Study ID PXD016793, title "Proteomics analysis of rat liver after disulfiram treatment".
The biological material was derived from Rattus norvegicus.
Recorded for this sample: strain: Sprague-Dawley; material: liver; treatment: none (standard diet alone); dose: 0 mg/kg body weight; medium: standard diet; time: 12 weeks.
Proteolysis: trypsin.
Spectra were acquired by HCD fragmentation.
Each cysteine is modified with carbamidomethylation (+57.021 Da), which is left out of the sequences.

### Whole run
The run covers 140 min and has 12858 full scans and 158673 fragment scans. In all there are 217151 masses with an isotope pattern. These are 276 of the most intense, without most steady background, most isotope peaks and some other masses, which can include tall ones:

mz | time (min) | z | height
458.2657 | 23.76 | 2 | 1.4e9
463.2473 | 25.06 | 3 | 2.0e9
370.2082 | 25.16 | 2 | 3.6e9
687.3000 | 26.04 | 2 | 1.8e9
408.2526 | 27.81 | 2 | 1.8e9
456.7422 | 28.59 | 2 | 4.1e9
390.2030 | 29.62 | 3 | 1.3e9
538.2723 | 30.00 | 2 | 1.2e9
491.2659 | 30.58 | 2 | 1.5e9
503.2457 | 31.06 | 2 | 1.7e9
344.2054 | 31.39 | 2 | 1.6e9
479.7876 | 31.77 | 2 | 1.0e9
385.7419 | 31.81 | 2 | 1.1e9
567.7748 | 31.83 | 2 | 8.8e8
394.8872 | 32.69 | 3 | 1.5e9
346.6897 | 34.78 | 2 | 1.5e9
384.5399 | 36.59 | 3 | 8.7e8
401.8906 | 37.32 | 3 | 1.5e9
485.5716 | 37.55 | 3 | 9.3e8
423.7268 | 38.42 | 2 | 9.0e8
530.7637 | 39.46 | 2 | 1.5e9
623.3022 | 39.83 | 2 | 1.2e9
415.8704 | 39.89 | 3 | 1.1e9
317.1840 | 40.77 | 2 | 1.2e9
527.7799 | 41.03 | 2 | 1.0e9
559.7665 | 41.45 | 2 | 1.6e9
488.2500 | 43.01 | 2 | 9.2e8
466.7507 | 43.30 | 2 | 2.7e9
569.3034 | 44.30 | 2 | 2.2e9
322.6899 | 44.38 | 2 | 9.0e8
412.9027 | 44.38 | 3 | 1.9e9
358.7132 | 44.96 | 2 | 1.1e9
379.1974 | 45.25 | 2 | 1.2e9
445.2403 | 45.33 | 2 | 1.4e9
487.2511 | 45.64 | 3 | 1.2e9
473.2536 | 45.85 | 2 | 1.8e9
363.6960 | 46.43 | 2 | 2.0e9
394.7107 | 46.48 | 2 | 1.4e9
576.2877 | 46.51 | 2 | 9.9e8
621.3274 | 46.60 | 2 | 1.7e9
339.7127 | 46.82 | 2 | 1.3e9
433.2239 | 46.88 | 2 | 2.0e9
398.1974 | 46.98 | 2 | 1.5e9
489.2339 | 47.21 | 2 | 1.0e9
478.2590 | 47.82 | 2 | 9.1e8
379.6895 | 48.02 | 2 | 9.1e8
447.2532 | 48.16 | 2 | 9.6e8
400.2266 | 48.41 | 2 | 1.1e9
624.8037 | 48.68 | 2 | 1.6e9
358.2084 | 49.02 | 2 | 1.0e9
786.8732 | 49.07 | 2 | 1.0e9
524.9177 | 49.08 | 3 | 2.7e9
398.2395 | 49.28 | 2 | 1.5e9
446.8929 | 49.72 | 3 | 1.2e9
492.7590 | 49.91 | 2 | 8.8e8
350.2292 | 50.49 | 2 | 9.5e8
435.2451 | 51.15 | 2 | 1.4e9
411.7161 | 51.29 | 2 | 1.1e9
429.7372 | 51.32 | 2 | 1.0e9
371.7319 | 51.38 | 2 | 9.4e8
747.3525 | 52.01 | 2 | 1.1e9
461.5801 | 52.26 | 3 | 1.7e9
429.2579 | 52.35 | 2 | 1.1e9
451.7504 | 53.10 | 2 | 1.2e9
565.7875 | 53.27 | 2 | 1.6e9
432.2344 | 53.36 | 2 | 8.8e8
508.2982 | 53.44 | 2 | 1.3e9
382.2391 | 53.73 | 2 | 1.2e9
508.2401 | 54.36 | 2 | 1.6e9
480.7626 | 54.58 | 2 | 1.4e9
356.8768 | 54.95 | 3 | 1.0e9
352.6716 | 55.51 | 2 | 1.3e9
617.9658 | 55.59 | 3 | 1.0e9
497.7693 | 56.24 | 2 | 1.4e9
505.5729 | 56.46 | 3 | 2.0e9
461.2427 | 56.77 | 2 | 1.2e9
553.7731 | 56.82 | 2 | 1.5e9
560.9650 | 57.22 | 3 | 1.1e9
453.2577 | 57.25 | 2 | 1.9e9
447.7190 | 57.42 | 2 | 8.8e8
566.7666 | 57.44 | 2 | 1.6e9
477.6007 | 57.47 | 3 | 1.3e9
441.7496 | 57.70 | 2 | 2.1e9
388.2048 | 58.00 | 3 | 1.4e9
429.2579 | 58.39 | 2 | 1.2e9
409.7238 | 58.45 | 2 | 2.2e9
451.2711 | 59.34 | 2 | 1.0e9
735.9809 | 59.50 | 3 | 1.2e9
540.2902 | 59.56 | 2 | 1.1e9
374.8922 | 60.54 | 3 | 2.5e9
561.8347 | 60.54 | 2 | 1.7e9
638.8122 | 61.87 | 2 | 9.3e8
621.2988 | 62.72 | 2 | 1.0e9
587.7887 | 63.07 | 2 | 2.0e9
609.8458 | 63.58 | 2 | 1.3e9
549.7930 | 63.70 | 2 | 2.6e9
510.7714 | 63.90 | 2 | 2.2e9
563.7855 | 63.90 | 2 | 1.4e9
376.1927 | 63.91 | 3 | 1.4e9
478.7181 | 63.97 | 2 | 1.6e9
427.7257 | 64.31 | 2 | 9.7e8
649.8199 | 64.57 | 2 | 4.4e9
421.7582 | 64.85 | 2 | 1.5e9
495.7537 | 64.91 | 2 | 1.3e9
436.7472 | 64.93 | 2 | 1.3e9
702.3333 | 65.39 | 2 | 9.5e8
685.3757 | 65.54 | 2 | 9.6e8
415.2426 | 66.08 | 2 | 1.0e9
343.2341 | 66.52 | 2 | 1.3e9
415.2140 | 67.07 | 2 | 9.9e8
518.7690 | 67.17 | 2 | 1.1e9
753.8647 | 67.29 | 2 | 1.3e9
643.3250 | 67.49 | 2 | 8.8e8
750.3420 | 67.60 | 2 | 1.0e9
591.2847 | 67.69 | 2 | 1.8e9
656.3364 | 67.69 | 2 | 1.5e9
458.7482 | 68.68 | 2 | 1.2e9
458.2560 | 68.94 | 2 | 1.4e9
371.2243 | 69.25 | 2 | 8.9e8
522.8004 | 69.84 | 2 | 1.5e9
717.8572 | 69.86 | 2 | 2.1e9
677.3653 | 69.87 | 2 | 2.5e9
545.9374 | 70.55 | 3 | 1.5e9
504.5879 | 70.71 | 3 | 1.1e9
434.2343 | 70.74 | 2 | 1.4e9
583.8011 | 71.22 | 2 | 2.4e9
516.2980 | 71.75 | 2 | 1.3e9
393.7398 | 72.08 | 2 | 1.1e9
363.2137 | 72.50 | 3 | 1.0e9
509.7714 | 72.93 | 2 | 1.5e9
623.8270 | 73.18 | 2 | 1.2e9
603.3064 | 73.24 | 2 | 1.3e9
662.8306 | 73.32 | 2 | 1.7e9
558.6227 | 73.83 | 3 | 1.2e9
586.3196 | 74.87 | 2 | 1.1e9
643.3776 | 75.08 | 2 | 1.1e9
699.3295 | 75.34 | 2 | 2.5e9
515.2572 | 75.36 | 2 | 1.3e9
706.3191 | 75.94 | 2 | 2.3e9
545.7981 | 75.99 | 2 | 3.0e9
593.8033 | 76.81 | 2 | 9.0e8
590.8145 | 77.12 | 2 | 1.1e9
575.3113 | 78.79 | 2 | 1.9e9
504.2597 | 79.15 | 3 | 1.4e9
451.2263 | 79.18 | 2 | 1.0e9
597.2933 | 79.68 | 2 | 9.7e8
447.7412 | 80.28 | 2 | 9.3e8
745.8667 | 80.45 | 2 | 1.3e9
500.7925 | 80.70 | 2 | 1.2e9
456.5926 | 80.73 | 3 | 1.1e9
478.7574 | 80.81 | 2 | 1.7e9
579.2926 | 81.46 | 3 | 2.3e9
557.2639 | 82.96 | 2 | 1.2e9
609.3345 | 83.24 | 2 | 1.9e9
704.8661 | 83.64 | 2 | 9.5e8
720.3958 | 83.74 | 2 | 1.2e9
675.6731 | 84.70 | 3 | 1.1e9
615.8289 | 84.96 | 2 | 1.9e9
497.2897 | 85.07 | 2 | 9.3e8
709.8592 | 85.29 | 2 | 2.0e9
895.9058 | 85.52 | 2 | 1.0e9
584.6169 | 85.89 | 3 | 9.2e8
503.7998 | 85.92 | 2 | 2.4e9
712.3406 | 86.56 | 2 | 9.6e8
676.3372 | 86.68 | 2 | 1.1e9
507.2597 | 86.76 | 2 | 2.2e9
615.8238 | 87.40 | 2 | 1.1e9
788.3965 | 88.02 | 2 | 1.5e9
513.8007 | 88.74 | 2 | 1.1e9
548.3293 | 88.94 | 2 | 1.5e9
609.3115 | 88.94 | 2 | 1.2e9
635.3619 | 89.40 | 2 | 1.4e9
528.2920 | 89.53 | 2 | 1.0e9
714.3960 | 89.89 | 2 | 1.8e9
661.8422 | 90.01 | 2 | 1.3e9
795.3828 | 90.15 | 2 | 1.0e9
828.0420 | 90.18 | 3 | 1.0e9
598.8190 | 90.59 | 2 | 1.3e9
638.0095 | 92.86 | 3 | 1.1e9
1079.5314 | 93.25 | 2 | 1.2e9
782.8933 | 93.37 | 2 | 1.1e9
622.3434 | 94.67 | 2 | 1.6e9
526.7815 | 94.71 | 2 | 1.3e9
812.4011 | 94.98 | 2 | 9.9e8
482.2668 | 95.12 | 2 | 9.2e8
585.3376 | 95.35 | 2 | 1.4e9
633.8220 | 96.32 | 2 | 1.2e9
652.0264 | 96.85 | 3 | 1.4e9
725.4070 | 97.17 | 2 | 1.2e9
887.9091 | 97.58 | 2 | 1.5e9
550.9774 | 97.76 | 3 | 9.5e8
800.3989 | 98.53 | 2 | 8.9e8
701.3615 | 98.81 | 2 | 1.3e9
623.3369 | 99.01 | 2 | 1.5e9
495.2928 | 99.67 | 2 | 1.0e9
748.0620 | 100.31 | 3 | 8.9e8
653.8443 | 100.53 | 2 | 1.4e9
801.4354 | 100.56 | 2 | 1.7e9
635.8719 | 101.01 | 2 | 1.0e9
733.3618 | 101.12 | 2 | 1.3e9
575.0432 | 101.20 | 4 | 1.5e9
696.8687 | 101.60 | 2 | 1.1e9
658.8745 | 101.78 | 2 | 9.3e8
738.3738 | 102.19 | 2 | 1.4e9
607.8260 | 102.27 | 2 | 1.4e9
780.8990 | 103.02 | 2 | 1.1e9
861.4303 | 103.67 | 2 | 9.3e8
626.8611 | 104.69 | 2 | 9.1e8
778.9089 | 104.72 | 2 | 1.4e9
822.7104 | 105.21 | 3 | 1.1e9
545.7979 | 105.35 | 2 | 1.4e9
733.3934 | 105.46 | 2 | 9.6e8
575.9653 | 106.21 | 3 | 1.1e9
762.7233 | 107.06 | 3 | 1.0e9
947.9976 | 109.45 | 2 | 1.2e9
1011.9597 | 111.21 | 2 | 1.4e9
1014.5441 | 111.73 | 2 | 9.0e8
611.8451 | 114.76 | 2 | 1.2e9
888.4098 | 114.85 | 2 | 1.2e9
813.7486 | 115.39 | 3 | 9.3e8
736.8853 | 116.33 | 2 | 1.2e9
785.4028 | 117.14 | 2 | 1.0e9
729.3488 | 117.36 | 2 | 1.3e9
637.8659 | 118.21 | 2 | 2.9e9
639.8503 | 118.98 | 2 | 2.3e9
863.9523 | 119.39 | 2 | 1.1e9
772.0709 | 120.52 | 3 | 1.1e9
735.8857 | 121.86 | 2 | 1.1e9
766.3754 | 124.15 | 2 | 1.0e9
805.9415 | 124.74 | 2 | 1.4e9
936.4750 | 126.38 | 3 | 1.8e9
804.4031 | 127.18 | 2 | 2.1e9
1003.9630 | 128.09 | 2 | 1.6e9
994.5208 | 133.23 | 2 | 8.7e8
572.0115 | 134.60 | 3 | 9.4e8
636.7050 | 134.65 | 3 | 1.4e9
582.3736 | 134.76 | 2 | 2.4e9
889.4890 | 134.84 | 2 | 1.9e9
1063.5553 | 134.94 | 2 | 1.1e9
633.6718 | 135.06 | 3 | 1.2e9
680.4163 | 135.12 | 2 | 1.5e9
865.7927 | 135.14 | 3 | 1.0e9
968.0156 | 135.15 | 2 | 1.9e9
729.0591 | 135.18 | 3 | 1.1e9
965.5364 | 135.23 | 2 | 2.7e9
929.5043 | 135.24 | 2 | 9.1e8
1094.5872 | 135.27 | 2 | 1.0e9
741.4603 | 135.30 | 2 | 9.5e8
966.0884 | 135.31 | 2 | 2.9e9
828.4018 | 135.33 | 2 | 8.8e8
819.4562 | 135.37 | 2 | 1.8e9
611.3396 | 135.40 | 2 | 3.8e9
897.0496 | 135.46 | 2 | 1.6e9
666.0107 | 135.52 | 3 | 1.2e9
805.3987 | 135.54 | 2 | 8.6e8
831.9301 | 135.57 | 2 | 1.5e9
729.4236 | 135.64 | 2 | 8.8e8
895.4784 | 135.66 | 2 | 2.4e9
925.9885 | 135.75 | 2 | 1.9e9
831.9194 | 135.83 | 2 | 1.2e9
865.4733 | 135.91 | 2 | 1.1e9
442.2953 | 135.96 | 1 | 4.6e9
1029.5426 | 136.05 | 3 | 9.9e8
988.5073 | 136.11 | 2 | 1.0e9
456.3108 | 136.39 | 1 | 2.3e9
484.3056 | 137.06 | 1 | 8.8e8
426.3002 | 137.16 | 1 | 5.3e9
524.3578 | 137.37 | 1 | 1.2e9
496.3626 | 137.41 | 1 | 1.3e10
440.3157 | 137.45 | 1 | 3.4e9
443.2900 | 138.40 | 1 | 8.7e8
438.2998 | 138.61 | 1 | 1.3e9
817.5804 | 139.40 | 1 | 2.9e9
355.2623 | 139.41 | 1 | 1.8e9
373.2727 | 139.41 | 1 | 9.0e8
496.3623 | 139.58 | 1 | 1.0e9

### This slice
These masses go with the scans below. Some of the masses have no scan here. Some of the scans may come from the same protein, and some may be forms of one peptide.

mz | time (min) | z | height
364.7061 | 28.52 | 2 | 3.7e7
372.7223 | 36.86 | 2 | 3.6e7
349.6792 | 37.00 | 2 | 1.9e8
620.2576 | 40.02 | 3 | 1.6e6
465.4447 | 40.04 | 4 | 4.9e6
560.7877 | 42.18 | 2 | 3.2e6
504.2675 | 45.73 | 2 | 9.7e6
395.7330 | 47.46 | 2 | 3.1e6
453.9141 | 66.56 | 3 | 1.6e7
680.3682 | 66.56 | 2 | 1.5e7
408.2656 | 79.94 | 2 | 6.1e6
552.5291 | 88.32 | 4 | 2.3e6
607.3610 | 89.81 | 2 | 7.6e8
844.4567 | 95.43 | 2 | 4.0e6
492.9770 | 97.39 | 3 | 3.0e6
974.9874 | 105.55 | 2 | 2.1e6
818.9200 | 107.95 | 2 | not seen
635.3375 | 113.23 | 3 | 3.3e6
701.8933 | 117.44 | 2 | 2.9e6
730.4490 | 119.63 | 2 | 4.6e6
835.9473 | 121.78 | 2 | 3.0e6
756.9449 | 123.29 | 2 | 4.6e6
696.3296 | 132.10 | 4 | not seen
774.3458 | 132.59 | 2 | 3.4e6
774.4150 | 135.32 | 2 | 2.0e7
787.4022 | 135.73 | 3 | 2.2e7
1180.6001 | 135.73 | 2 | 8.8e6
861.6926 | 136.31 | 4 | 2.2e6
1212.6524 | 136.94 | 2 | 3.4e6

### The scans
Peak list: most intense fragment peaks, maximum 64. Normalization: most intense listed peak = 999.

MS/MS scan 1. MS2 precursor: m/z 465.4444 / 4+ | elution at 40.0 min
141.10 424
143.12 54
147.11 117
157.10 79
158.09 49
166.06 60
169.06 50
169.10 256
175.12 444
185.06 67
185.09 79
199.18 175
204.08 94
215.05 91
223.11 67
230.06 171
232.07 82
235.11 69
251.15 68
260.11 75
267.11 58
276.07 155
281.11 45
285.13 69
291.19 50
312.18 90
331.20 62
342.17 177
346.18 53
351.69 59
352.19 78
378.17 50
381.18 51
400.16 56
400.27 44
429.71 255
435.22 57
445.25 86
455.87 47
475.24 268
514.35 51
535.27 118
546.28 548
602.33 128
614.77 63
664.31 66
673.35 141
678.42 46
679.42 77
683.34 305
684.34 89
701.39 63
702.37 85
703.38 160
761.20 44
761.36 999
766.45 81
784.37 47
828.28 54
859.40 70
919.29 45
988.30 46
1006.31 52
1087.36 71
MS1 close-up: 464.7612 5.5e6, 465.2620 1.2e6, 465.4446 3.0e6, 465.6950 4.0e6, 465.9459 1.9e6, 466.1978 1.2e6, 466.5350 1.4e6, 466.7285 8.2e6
Best candidate: ACDFHEDDSVHAYHR, secure, 99%
Peak labels: 158.09 [y1-17] | 175.12 [y1] | 204.08 [a2] | 232.07 [b2] | 312.18 [y2] | 342.17 [y5^2] | 400.16 [int(DFH)] | 435.22 [y7^2] | 455.87 [y11^3] | 475.24 [y3] | 546.28 [y4] | 614.77 [y10^2]

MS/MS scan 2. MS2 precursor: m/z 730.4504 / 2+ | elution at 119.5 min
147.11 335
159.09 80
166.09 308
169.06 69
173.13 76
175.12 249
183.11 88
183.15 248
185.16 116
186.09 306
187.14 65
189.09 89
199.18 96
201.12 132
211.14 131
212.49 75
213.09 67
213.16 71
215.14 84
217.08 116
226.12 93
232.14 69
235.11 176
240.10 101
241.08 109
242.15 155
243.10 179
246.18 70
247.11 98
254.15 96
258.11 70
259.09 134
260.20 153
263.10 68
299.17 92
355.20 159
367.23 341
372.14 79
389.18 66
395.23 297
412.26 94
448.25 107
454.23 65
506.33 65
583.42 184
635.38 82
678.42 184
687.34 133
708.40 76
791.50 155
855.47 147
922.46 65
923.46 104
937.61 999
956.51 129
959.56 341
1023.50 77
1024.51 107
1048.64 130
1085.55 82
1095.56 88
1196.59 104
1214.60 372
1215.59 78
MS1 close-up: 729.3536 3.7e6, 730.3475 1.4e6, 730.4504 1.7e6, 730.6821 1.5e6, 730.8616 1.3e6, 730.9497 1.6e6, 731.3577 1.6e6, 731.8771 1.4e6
Best candidate: (-17.03)-QGLLQPEKPLLLK, secure, 99%
Peak labels: 147.11 [y1] | 169.06 [b2] | 254.15 [a3] | 260.20 [y2] | 355.20 [int(PEK)] | 367.23 [a4] | 395.23 [b4] | 412.26 [int(GLLQ)] | 583.42 [y5] | 678.42 [int(PEKPLL)] | 937.61 [y8] | 956.51 [b9-18] | 1048.64 [y9-17]

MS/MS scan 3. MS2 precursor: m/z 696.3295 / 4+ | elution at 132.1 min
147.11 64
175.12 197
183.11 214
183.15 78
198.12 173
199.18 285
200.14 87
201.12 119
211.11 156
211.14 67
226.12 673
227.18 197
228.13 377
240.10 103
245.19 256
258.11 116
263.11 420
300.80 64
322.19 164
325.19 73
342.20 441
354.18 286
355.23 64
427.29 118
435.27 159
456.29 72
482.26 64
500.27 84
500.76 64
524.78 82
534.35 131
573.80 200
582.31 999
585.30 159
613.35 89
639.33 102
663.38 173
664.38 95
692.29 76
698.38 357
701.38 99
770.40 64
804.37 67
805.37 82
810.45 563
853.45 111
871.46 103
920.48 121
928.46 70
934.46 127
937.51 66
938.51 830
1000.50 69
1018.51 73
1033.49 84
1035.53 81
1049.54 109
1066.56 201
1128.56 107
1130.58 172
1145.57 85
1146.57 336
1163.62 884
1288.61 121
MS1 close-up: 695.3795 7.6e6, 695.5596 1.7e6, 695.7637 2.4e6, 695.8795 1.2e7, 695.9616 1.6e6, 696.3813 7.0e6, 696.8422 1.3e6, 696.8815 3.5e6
Best candidate: no confident match

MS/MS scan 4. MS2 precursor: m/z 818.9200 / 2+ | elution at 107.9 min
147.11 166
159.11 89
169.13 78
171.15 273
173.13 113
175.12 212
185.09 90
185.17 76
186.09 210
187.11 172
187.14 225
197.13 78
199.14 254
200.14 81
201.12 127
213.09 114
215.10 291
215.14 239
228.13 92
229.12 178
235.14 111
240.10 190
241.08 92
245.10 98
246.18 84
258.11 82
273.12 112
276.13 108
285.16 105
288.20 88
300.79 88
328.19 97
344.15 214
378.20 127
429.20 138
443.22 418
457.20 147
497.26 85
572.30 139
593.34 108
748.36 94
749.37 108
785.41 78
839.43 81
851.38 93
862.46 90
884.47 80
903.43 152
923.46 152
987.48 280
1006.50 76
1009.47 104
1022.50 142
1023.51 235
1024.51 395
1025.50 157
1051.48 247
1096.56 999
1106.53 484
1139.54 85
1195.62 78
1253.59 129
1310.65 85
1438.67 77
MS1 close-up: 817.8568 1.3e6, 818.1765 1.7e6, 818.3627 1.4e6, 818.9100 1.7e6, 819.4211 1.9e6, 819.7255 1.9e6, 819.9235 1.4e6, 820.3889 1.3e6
Best candidate: VVGQFPFQDTELEK, probable, 90%
Peak labels: 147.11 [y1] | 171.15 [a2] | 199.14 [b2] | 1009.47 [y8] | 1106.53 [y9] | 1253.59 [y10] | 1438.67 [y12]

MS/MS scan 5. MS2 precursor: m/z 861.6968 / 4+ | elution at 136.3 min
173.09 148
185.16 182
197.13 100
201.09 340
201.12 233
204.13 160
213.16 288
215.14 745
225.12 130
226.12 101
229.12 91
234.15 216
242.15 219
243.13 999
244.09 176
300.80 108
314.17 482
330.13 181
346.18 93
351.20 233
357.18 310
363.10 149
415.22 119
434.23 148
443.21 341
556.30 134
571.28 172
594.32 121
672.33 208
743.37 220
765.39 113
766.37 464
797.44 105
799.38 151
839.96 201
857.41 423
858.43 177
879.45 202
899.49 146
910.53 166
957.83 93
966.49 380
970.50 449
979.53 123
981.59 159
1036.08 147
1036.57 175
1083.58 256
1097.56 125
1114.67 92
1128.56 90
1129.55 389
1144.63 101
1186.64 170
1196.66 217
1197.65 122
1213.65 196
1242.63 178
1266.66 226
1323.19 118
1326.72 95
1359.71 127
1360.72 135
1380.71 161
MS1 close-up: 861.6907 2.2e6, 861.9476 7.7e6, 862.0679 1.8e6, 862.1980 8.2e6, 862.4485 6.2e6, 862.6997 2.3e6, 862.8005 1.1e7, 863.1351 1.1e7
Best candidate: IEAELQDICSDVLELLDKYLILNATHAESK, secure, 99%
Peak labels: 173.09 [y3-18^2] | 185.16 [int(VL-28)] | 201.09 [int(EA)] | 201.12 [int(DI-28)] | 213.16 [int(VL)] | 215.14 [a2] | 225.12 [b2-18] | 229.12 [int(DI)] | 234.15 [y2] | 242.15 [int(LQ)] | 243.13 [b2] | 244.09 [int(QD)] | 314.17 [b3] | 330.13 [int(EAE)] | 357.18 [int(LQD)] | 363.10 [int(CSD)] | 415.22 [a4] | 434.23 [y4] | 443.21 [b4] | 556.30 [b5] | 571.28 [y5] | 672.33 [y6] | 743.37 [y7] | 799.38 [b7] | 857.41 [y8] | 970.50 [y9] | 979.53 [y17^2] | 1036.08 [y18^2] | 1083.58 [y10] | 1186.64 [y21^2] | 1196.66 [y11] | 1266.66 [y22^2] | 1323.19 [y23^2] | 1359.71 [y12] | 1360.72 [y12 13C] | 1380.71 [y24^2]

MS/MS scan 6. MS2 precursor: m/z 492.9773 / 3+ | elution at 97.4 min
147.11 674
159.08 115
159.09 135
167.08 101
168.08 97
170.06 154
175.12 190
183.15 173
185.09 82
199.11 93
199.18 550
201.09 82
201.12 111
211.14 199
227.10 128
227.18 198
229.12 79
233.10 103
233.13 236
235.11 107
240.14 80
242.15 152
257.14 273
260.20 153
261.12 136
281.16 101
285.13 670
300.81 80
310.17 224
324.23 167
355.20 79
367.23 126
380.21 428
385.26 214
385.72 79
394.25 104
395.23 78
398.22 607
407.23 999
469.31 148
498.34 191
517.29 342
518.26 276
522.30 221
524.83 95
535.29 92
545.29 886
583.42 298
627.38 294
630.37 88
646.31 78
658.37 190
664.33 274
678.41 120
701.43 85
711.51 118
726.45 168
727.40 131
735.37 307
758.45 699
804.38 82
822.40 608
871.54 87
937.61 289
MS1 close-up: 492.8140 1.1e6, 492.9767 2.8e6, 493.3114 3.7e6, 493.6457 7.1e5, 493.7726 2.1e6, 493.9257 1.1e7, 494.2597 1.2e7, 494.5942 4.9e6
Relative to scan 2, this peptide measures about 17.02 Da heavier. Recurring here: that scan's y1, y2, y5 and y8.
Best candidate: QGLLQPEKPLLLK, probable, 90%
Peak labels: 147.11 [y1] | 168.08 [b2-18] | 260.20 [y2] | 281.16 [b3-18] | 394.25 [b4-18] | 395.23 [b4-17] | 469.31 [y8^2] | 522.30 [b5-18] | 524.83 [y9-17^2] | 583.42 [y5] | 711.51 [y6] | 937.61 [y8]

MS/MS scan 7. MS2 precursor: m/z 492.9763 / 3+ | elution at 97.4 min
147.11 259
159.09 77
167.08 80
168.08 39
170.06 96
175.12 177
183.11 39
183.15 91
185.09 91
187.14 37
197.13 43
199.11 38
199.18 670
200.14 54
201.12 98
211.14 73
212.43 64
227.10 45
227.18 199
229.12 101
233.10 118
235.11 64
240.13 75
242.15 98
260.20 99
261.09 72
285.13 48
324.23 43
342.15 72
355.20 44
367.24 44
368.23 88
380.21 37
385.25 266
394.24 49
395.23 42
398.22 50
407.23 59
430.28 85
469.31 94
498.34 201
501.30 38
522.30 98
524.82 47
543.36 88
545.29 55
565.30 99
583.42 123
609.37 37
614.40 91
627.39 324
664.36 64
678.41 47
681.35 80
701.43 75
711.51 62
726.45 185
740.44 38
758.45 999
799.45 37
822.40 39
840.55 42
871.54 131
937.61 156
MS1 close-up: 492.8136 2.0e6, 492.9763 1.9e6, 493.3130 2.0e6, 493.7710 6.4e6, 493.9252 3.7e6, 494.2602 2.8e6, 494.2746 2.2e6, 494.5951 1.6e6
The same precursor as scan 6 and at about the same time. Shared peaks include scan 6's y1, y2, y5, y6, y8 and y8^2.
Best candidate: QGLLQPEKPLLLK, secure, 99%
Peak labels: 147.11 [y1] | 168.08 [b2-18] | 187.14 [y3^2] | 260.20 [y2] | 394.24 [b4-18] | 395.23 [b4-17] | 469.31 [y8^2] | 522.30 [b5-18] | 524.82 [y9-17^2] | 583.42 [y5] | 609.37 [b11^2] | 711.51 [y6] | 840.55 [y7] | 937.61 [y8]

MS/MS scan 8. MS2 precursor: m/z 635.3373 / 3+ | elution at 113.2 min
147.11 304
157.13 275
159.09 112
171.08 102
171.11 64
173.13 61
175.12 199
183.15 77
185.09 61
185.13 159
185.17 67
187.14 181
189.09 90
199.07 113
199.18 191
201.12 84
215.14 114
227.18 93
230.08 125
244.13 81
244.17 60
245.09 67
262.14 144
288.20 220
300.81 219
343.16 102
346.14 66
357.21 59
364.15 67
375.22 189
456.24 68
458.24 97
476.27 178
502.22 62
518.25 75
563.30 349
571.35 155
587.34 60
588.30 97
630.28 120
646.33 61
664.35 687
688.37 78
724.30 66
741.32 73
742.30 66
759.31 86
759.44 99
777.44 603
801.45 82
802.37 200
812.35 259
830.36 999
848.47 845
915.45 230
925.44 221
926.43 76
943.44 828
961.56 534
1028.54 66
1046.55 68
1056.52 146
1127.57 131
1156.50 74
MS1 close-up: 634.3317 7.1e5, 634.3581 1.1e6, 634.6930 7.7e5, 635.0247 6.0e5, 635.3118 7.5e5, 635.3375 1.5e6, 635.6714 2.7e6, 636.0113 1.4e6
Best candidate: ESEREQAILALTSTLDK, secure, 99%
Peak labels: 147.11 [y1] | 157.13 [int(AI-28)] | 185.13 [int(AI)] | 187.14 [int(LT-28)] | 189.09 [a2] | 199.07 [b2-18] | 199.18 [int(IL-28)] | 215.14 [int(LT)] | 227.18 [int(IL)] | 244.13 [y2-18] | 262.14 [y2] | 357.21 [y3-18] | 375.22 [y3] | 476.27 [y4] | 502.22 [b4] | 563.30 [y5] | 646.33 [y6-18] | 664.35 [y6] | 741.32 [b6-18] | 742.30 [b6-17] | 777.44 [y7] | 802.37 [a7] | 812.35 [b7-18] | 830.36 [b7] | 848.47 [y8] | 915.45 [a8] | 925.44 [b8-18] | 926.43 [b8-17] | 943.44 [b8] | 961.56 [y9] | 1028.54 [a9] | 1056.52 [b9] | 1127.57 [b10]

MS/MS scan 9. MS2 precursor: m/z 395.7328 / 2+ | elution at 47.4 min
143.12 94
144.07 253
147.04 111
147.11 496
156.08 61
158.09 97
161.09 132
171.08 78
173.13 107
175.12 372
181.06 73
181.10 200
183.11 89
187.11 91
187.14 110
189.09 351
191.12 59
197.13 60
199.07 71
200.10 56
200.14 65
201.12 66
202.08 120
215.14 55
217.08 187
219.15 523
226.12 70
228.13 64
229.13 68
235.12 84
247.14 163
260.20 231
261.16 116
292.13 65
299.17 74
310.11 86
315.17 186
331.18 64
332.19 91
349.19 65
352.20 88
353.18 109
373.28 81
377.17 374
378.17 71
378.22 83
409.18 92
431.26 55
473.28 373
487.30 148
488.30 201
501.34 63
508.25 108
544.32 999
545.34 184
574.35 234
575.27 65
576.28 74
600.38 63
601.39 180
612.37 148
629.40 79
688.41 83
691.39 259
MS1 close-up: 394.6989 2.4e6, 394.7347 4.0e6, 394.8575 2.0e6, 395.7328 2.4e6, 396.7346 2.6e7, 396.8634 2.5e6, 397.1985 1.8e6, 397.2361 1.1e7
Best candidate: VFAGAVAR, secure, 98%
Peak labels: 158.09 [y1-17] | 175.12 [y1] | 200.10 [int(AGA)] | 219.15 [a2] | 228.13 [int(GAV)] | 229.13 [b2-18] | 247.14 [b2] | 299.17 [int(AGAV)] | 473.28 [y5] | 544.32 [y6] | 691.39 [y7]

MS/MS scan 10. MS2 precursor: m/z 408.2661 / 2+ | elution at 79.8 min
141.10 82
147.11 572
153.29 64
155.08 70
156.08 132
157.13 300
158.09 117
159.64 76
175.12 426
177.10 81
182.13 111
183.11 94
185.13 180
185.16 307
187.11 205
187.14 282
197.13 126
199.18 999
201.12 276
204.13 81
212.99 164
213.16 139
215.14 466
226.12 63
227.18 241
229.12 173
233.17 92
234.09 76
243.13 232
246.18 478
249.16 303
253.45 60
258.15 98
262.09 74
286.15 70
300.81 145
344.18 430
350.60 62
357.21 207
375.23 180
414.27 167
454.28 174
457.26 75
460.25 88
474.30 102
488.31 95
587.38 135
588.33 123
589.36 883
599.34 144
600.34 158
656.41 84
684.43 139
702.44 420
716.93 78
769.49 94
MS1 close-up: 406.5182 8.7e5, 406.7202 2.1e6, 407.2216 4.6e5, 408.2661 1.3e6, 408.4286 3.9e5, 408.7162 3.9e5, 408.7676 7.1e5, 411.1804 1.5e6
Best candidate: ILTIEVK, secure, 99%
Peak labels: 147.11 [y1] | 199.18 [a2] | 227.18 [b2] | 246.18 [y2] | 344.18 [int(TIE)] | 357.21 [y3-18] | 375.23 [y3] | 457.26 [int(LTIE)] | 488.31 [y4] | 589.36 [y5] | 684.43 [y6-18] | 702.44 [y6]

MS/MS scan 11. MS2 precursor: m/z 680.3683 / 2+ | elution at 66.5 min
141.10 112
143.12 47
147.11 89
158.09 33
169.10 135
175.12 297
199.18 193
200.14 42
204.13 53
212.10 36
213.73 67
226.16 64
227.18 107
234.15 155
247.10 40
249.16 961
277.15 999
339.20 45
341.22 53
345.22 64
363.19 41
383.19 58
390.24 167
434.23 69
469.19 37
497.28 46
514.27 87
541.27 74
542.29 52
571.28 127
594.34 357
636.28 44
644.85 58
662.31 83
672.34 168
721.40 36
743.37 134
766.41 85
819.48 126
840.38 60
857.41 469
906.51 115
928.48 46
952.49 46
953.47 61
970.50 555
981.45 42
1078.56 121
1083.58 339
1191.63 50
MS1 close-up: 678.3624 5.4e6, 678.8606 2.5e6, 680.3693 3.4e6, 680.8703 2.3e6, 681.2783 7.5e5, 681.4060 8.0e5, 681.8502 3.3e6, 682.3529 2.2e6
Compared with scan 5, the neutral mass is about 2084.04 Da lighter. Shared peaks include scan 5's y2, y4, y5, y6, y7, y8, y9 and y10.
Best candidate: YLILNATHAESK, secure, 99%
Peak labels: 147.11 [y1] | 199.18 [int(LI-28)] | 227.18 [int(LI)] | 234.15 [y2] | 249.16 [a2] | 277.15 [b2] | 341.22 [int(ILN)] | 363.19 [y3] | 390.24 [b3] | 434.23 [y4] | 542.29 [y10^2] | 571.28 [y5] | 672.34 [y6] | 743.37 [y7] | 840.38 [y8-17] | 857.41 [y8] | 952.49 [y9-18] | 953.47 [y9-17] | 970.50 [y9] | 1083.58 [y10]

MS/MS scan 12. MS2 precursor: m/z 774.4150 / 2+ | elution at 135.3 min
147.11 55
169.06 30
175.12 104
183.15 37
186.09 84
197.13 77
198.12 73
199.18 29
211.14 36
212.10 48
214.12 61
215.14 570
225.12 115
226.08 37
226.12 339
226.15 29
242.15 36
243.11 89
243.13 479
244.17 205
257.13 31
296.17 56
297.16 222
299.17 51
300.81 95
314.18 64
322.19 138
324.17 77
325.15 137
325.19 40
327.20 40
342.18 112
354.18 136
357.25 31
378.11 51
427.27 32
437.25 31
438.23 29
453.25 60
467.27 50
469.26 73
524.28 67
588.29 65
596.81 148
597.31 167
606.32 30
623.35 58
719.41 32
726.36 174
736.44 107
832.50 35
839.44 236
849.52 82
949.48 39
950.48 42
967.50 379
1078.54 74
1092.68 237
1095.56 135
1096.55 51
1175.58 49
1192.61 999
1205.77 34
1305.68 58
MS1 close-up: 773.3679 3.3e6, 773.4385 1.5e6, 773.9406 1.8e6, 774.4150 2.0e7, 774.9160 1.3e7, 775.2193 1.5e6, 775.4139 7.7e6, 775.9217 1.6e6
Best candidate: ELLPQQLEQFFR, secure, 99%
Peak labels: 175.12 [y1] | 183.15 [int(LP-28)] | 198.12 [int(PQ-28)] | 211.14 [int(LP)] | 215.14 [a2] | 225.12 [b2-18] | 226.12 [int(PQ)] | 242.15 [int(QL)] | 243.13 [b2] | 257.13 [int(QQ)] | 322.19 [y2] | 354.18 [int(PQQ)] | 469.26 [y3] | 588.29 [y9-17^2] | 596.81 [y9^2] | 597.31 [y4] | 726.36 [y5] | 839.44 [y6] | 949.48 [y7-18] | 950.48 [y7-17] | 967.50 [y7] | 1078.54 [y8-17] | 1095.56 [y8] | 1175.58 [y9-17] | 1192.61 [y9] | 1305.68 [y10]

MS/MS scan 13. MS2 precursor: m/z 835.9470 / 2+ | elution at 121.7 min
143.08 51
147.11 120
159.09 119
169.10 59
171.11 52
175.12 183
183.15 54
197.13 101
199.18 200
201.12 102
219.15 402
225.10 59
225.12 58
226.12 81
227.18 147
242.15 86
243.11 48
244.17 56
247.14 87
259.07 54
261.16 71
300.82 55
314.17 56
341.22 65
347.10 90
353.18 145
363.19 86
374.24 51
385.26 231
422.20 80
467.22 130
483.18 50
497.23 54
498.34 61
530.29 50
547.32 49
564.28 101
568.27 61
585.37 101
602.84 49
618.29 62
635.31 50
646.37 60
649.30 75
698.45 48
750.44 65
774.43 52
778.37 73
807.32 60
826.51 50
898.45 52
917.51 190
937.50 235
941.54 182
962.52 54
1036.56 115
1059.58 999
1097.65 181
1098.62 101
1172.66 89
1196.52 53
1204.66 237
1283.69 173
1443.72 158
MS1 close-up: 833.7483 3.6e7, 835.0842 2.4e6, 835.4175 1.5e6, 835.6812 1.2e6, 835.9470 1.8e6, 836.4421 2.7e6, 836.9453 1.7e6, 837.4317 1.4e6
Best candidate: (-17.03)-QLQNPAVYQVALSEK, probable, 90%
Peak labels: 147.11 [y1] | 197.13 [a2] | 225.12 [b2] | 353.18 [b3] | 363.19 [y3] | 467.22 [b4] | 547.32 [y5] | 564.28 [b5] | 602.84 [y11^2] | 618.29 [b6-17] | 635.31 [b6] | 646.37 [y6] | 774.43 [y7] | 937.50 [y8] | 1036.56 [y9] | 1204.66 [y11]

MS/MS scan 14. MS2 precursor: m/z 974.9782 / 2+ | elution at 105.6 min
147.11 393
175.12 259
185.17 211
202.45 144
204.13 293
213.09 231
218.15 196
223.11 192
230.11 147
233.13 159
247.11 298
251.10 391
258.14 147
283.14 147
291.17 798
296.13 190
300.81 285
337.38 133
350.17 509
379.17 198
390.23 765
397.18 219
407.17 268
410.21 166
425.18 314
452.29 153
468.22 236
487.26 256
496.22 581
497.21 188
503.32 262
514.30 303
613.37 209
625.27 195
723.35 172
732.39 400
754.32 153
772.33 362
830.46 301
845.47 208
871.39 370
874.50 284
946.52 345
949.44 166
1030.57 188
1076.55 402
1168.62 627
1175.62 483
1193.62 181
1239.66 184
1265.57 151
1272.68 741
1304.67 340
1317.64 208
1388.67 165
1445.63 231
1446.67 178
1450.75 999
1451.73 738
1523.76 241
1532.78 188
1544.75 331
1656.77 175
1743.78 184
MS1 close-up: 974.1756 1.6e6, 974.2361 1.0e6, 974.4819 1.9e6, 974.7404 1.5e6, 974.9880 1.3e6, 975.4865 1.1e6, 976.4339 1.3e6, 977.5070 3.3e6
Best candidate: SYVM(+15.99)PNAPVDETLPLER picked at isotope +2, uncertain, 40%; or SYVM(+15.99)PN(+0.98)APVDETLPLER picked at isotope +1, uncertain, 40%; or something unlisted, outside chance, 20%
Either deamidation, or the instrument picked a heavier isotope.
Peak labels, taking the likeliest candidate: 175.12 [y1] | 223.11 [a2] | 251.10 [b2] | 350.17 [b3] | 497.21 [b4] | 514.30 [y4] | 1168.62 [y10] | 1239.66 [y11] | 1450.75 [y13]

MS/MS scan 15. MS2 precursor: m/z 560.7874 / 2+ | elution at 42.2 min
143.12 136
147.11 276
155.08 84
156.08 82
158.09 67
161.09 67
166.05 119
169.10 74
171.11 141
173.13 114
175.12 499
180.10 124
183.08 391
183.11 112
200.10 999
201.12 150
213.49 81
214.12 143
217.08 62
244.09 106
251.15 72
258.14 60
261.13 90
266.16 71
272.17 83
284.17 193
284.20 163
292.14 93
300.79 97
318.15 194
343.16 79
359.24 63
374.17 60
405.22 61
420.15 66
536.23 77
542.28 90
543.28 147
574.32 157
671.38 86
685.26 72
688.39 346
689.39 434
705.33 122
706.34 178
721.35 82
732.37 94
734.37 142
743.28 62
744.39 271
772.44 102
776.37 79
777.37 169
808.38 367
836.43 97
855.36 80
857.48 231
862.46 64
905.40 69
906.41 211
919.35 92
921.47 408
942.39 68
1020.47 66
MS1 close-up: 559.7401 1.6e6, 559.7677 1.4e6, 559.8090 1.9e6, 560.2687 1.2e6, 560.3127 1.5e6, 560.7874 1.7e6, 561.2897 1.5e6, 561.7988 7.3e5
Best candidate: AQISM(+15.99)GQLEK, secure, 99%
Peak labels: 147.11 [y1] | 183.08 [b2-17] | 200.10 [b2] | 258.14 [y2-18] | 420.15 [int(SM(+15.99)GQ)] | 574.32 [y5] | 721.35 [y6] | 744.39 [y7-64] | 808.38 [y7] | 921.47 [y8]
Probable co-eluting peptide: VNEAACDIAR/2 at m/z 559.77, with 175.12 [y1] | 214.12 [b2] | 343.16 [b3] | 359.24 [y3] | 705.33 [y6] | 776.37 [y7]

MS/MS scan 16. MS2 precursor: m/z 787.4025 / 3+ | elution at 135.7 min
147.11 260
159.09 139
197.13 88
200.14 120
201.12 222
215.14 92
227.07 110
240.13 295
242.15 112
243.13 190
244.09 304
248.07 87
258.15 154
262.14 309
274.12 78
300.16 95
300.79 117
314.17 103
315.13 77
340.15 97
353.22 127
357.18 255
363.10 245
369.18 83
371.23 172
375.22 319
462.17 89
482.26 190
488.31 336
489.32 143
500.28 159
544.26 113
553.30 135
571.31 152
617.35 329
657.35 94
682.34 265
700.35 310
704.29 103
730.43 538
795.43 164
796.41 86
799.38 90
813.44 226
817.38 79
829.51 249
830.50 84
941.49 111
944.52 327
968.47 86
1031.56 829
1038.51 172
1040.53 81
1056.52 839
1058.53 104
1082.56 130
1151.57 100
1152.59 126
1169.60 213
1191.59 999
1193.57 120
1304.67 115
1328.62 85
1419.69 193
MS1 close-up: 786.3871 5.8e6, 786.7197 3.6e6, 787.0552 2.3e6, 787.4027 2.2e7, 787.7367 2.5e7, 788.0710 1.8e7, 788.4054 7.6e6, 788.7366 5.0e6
Best candidate: EKIEAELQDICSDVLELLDK, secure, 99%
Peak labels: 147.11 [y1] | 215.14 [int(IE-28)] | 240.13 [b2-18] | 242.15 [int(LQ)] | 243.13 [int(IE)] | 244.09 [int(QD)] | 248.07 [int(CS)] | 258.15 [b2] | 262.14 [y2] | 274.12 [int(IC)] | 314.17 [int(IEA)] | 353.22 [b3-18] | 357.18 [int(LQD)] | 363.10 [int(CSD)] | 371.23 [b3] | 375.22 [y3] | 462.17 [int(CSDV)] | 482.26 [b4-18] | 488.31 [y4] | 500.28 [b4] | 553.30 [b5-18] | 571.31 [b5] | 617.35 [y5] | 682.34 [b6-18] | 700.35 [b6] | 730.43 [y6] | 795.43 [b7-18] | 796.41 [b7-17] | 813.44 [b7] | 829.51 [y7] | 941.49 [b8] | 944.52 [y8] | 1031.56 [y9] | 1038.51 [b9-18] | 1056.52 [b9] | 1152.59 [b10-17] | 1169.60 [b10] | 1191.59 [y10] | 1304.67 [y11] | 1419.69 [y12]

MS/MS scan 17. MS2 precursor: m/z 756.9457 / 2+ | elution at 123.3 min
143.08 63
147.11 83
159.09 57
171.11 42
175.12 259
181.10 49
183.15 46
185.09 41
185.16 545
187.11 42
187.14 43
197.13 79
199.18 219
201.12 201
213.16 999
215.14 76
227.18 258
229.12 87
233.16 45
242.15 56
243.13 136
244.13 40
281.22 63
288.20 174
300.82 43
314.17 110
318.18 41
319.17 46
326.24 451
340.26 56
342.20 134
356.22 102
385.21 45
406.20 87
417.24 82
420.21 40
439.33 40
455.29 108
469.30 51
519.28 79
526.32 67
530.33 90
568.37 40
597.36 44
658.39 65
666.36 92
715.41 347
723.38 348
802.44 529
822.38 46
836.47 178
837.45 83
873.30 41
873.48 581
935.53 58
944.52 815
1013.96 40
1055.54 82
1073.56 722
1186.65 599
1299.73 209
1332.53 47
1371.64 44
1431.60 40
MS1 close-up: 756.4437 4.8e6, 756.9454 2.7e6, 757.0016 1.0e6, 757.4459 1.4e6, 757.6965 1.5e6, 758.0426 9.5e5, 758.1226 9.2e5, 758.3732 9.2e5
Best candidate: VLILEAASGQIELR picked at isotope +1, secure, 99%
Peak labels: 143.08 [int(AA)] | 175.12 [y1] | 185.16 [a2] | 199.18 [int(LI-28)] | 213.16 [b2] | 215.14 [int(LE-28)] | 227.18 [int(LI)] | 242.15 [int(QI)] | 243.13 [int(LE)] | 288.20 [y2] | 314.17 [int(LEA)] | 326.24 [b3] | 340.26 [int(LIL)] | 356.22 [int(ILE)] | 385.21 [int(LEAA)] | 417.24 [y3] | 439.33 [b4] | 469.30 [int(LILE)] | 530.33 [y4] | 568.37 [b5] | 658.39 [y5] | 715.41 [y6] | 802.44 [y7] | 873.48 [y8] | 944.52 [y9] | 1055.54 [y10-18] | 1073.56 [y10] | 1186.65 [y11] | 1299.73 [y12]

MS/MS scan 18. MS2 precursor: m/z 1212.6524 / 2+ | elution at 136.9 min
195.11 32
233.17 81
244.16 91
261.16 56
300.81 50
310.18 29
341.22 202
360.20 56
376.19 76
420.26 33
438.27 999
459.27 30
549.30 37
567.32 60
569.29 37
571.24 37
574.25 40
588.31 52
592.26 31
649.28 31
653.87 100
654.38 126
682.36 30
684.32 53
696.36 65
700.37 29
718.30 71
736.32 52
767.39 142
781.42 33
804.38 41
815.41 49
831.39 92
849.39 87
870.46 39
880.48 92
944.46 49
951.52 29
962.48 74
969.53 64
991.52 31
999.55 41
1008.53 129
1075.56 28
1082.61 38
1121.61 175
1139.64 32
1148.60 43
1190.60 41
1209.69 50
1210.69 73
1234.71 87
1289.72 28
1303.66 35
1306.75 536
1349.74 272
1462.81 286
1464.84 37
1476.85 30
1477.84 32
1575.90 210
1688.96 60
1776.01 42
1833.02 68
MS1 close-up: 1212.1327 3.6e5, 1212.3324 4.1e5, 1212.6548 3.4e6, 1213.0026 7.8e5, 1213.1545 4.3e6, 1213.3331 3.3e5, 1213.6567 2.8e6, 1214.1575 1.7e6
Best candidate: FLDSEGSLLLDLLQLAEEPPPK, secure, 99%
Peak labels: 195.11 [int(PP)] | 233.17 [a2] | 244.16 [y2] | 261.16 [b2] | 341.22 [y3] | 376.19 [b3] | 420.26 [y4-18] | 438.27 [y4] | 549.30 [y5-18] | 567.32 [y5] | 574.25 [b5-18] | 592.26 [b5] | 649.28 [b6] | 696.36 [y6] | 718.30 [b7-18] | 736.32 [b7] | 767.39 [y7] | 831.39 [b8-18] | 849.39 [b8] | 880.48 [y8] | 944.46 [b9-18] | 962.48 [b9] | 991.52 [y9-17] | 1008.53 [y9] | 1075.56 [b10] | 1121.61 [y10] | 1190.60 [b11] | 1234.71 [y11] | 1303.66 [b12] | 1349.74 [y12] | 1462.81 [y13] | 1575.90 [y14] | 1688.96 [y15] | 1776.01 [y16] | 1833.02 [y17]

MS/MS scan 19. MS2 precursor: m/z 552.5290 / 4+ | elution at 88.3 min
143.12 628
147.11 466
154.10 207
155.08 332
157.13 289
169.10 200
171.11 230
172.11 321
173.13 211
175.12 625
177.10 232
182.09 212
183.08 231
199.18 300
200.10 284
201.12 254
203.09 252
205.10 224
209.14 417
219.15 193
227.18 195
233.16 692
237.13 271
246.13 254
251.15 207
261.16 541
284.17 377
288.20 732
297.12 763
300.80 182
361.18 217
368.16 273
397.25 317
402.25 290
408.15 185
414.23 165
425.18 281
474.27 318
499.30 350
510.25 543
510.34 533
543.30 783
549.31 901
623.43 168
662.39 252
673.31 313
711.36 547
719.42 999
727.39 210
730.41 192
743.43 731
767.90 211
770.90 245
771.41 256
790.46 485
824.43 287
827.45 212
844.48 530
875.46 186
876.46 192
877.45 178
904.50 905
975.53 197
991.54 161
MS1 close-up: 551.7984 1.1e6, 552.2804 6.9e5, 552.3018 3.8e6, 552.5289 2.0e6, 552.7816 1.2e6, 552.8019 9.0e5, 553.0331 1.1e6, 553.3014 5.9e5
Best candidate: HVCIYLGLEEREPHLGER, probable, 90%
Peak labels: 175.12 [y1] | 209.14 [a2] | 237.13 [b2] | 361.18 [y3] | 474.27 [y4] | 510.25 [b4] | 673.31 [b5] | 711.36 [y12^2] | 767.90 [y13^2]
Probable co-eluting peptide: QANAGLFNLR/2 at m/z 552.30, with 200.10 [b2] | 288.20 [y2] | 402.25 [y3] | 549.31 [y4] | 662.39 [y5] | 719.42 [y6] | 904.50 [y8]

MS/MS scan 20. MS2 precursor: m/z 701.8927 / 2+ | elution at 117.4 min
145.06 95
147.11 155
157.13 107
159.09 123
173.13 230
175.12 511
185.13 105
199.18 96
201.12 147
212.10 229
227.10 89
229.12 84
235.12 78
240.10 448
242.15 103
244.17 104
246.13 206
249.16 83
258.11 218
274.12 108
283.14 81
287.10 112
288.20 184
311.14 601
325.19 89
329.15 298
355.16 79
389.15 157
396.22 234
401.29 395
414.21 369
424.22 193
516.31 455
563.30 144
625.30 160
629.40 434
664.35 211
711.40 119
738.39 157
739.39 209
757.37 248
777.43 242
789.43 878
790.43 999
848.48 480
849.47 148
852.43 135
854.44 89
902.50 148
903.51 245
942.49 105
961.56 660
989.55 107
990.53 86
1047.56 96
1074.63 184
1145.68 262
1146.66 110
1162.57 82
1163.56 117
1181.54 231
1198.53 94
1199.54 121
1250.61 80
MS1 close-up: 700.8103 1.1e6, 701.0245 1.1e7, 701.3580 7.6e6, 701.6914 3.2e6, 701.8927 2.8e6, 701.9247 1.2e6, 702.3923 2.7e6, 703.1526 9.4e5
Against scan 8, this peptide measures about 501.22 Da lighter. The peaks in common include that scan's y1, y5, y6, y7, y8 and y9. Moved by the same mass: scan 8's b7 to 329.15 (b3 here).
Best candidate: EQAILALTSTLDK, secure, 99%
Peak labels: 147.11 [y1] | 240.10 [b2-18] | 258.11 [b2] | 311.14 [b3-18] | 329.15 [b3] | 424.22 [b4-18] | 563.30 [y5] | 664.35 [y6] | 777.43 [y7] | 848.48 [y8] | 961.56 [y9] | 1074.63 [y10] | 1145.68 [y11]

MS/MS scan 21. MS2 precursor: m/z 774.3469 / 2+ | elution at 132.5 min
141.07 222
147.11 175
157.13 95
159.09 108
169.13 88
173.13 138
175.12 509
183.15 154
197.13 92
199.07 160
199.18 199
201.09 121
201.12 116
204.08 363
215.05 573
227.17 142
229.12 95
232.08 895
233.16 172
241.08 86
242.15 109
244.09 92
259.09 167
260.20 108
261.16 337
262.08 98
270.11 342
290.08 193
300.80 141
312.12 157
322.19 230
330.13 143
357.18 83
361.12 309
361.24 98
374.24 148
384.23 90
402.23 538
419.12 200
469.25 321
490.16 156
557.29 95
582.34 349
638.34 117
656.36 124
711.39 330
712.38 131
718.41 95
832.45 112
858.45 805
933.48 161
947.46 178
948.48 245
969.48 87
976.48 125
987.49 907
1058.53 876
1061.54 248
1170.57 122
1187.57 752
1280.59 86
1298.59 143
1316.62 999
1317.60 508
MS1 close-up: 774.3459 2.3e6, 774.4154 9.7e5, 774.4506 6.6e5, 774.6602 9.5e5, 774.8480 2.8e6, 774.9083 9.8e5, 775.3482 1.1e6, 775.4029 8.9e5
Best candidate: ACEEAEFELFFR, secure, 99%
Peak labels: 175.12 [y1] | 201.09 [int(EA)] | 204.08 [a2] | 232.08 [b2] | 233.16 [int(LF-28)] | 259.09 [int(EE)] | 261.16 [int(LF)] | 262.08 [int(CE-28)] | 290.08 [int(CE)] | 312.12 [int(EEA-18)] | 322.19 [y2] | 330.13 [int(EEA)] | 361.12 [b3] | 419.12 [int(CEE)] | 469.25 [y3] | 490.16 [b4] | 582.34 [y4] | 711.39 [y5] | 858.45 [y6] | 969.48 [y7-18] | 987.49 [y7] | 1058.53 [y8] | 1187.57 [y9] | 1298.59 [y10-18] | 1316.62 [y10]

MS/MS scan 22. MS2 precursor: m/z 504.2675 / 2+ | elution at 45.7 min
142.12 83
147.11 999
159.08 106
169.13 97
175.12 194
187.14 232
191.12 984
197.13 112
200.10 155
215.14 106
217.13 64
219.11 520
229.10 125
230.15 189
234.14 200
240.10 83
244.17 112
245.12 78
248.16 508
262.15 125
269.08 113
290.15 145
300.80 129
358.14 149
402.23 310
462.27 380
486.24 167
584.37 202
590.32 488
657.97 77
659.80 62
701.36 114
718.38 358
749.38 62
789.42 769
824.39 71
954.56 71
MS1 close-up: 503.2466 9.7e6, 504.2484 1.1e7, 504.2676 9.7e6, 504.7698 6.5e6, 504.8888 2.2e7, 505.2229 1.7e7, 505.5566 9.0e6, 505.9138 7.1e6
Best candidate: AFAQQSLSR, secure, 99%
Peak labels: 175.12 [y1] | 191.12 [a2] | 200.10 [int(AQ)] | 219.11 [b2] | 245.12 [y2-17] | 262.15 [y2] | 290.15 [b3] | 462.27 [y4] | 590.32 [y5] | 701.36 [y6-17] | 718.38 [y6] | 789.42 [y7]

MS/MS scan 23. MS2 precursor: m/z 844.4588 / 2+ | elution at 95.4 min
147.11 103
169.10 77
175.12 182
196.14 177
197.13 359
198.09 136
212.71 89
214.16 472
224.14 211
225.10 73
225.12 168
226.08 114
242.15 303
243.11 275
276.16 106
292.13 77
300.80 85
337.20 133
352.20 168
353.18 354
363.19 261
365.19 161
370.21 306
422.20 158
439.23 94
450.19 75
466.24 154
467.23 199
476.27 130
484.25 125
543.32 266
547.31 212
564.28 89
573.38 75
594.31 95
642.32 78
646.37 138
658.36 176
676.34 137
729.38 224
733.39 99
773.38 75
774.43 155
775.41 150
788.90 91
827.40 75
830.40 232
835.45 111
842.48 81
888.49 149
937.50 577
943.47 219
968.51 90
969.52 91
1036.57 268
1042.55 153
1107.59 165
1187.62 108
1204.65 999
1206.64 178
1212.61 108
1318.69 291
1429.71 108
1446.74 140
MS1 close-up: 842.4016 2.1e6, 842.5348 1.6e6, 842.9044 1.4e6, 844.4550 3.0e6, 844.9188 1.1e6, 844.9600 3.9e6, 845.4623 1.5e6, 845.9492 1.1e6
Relative to scan 13, the neutral mass is about 17.02 Da heavier. The peaks in common include that scan's y1, y3, y5, y6, y7, y8, y9 and y11. Moved by the same mass: that scan's b2 to 242.15, b3 to 370.21, b4 to 484.25.
Best candidate: QLQNPAVYQVALSEK, secure, 99%
Peak labels: 147.11 [y1] | 169.10 [int(PA)] | 214.16 [a2] | 224.14 [b2-18] | 225.12 [b2-17] | 242.15 [b2] | 243.11 [int(QN)] | 276.16 [y2] | 292.13 [int(YQ)] | 352.20 [b3-18] | 353.18 [b3-17] | 363.19 [y3] | 370.21 [b3] | 466.24 [b4-18] | 467.23 [b4-17] | 476.27 [y4] | 484.25 [b4] | 547.31 [y5] | 564.28 [b5-17] | 594.31 [y11-17^2] | 646.37 [y6] | 658.36 [int(PAVYQV)] | 733.39 [b7-18] | 774.43 [y7] | 835.45 [parent-18^2] | 937.50 [y8] | 1036.57 [y9] | 1042.55 [b9] | 1107.59 [y10] | 1187.62 [y11-17] | 1204.65 [y11] | 1318.69 [y12] | 1429.71 [y13-17] | 1446.74 [y13]

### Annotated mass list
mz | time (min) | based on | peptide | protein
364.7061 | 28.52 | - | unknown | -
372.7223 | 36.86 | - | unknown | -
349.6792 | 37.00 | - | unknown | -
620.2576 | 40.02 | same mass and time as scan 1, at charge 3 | ACDFHEDDSVHAYHR | Endog
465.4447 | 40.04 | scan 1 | ACDFHEDDSVHAYHR | Endog
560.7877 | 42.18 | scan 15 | AQISM(+15.99)GQLEK | Ca14
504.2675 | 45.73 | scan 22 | AFAQQSLSR | Naprt
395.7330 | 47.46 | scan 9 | VFAGAVAR | Hpn
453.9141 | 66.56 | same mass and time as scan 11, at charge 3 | YLILNATHAESK | Ywhab
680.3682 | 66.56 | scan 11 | YLILNATHAESK | Ywhab
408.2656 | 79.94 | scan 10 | ILTIEVK | Dnajb1
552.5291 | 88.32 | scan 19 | HVCIYLGLEEREPHLGER | Naprt
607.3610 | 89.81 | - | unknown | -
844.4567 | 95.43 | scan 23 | QLQNPAVYQVALSEK | Naprt
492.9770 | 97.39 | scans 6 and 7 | QGLLQPEKPLLLK | Cyp3a9
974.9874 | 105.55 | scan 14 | SYVM(+15.99)PNAPVDETLPLER picked at isotope +2 (only a guess) | Endog, if the peptide is right
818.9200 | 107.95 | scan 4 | VVGQFPFQDTELEK | Exoc6b
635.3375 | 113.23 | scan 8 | ESEREQAILALTSTLDK | Os9
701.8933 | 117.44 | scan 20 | EQAILALTSTLDK | Os9
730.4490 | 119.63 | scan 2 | (-17.03)-QGLLQPEKPLLLK | Cyp3a9
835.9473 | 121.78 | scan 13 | (-17.03)-QLQNPAVYQVALSEK | Naprt
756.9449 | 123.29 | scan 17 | VLILEAASGQIELR picked at isotope +1 | Endog
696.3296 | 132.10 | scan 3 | unknown | -
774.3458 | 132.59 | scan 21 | ACEEAEFELFFR | Naprt
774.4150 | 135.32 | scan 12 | ELLPQQLEQFFR | Ca14
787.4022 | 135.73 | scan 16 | EKIEAELQDICSDVLELLDK | Ywhab
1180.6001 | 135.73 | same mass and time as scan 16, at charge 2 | EKIEAELQDICSDVLELLDK | Ywhab
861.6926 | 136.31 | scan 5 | IEAELQDICSDVLELLDKYLILNATHAESK | Ywhab
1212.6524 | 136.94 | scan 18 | FLDSEGSLLLDLLQLAEEPPPK | a variant or close relative of Naprt

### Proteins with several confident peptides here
- Scans 1 and 17: 2 peptides of Endonuclease (Endog, A6JTV7). These scans cover residues 109-123 and 229-242 of its 294 residues. Scan 14 may belong here too.
- Scans 5, 11 and 16: 3 peptides of 14-3-3 protein beta/alpha (Ywhab, P35213). These scans cover residues 86-117 of its 246 residues.
- Scans 8 and 20: 2 peptides of Protein OS-9 (Os9, Q5RKH6). These scans cover residues 482-498 of its 666 residues.
- Scans 12 and 15: 2 peptides of carbonic anhydrase (Ca14, A0A8I6AHH2). These scans cover residues 226-237 and 260-269 of its 363 residues.
- Scans 13, 18, 19, 21, 22 and 23: 5 peptides of Nicotinate phosphoribosyltransferase (Naprt, Q6XQN1) or of its close relatives.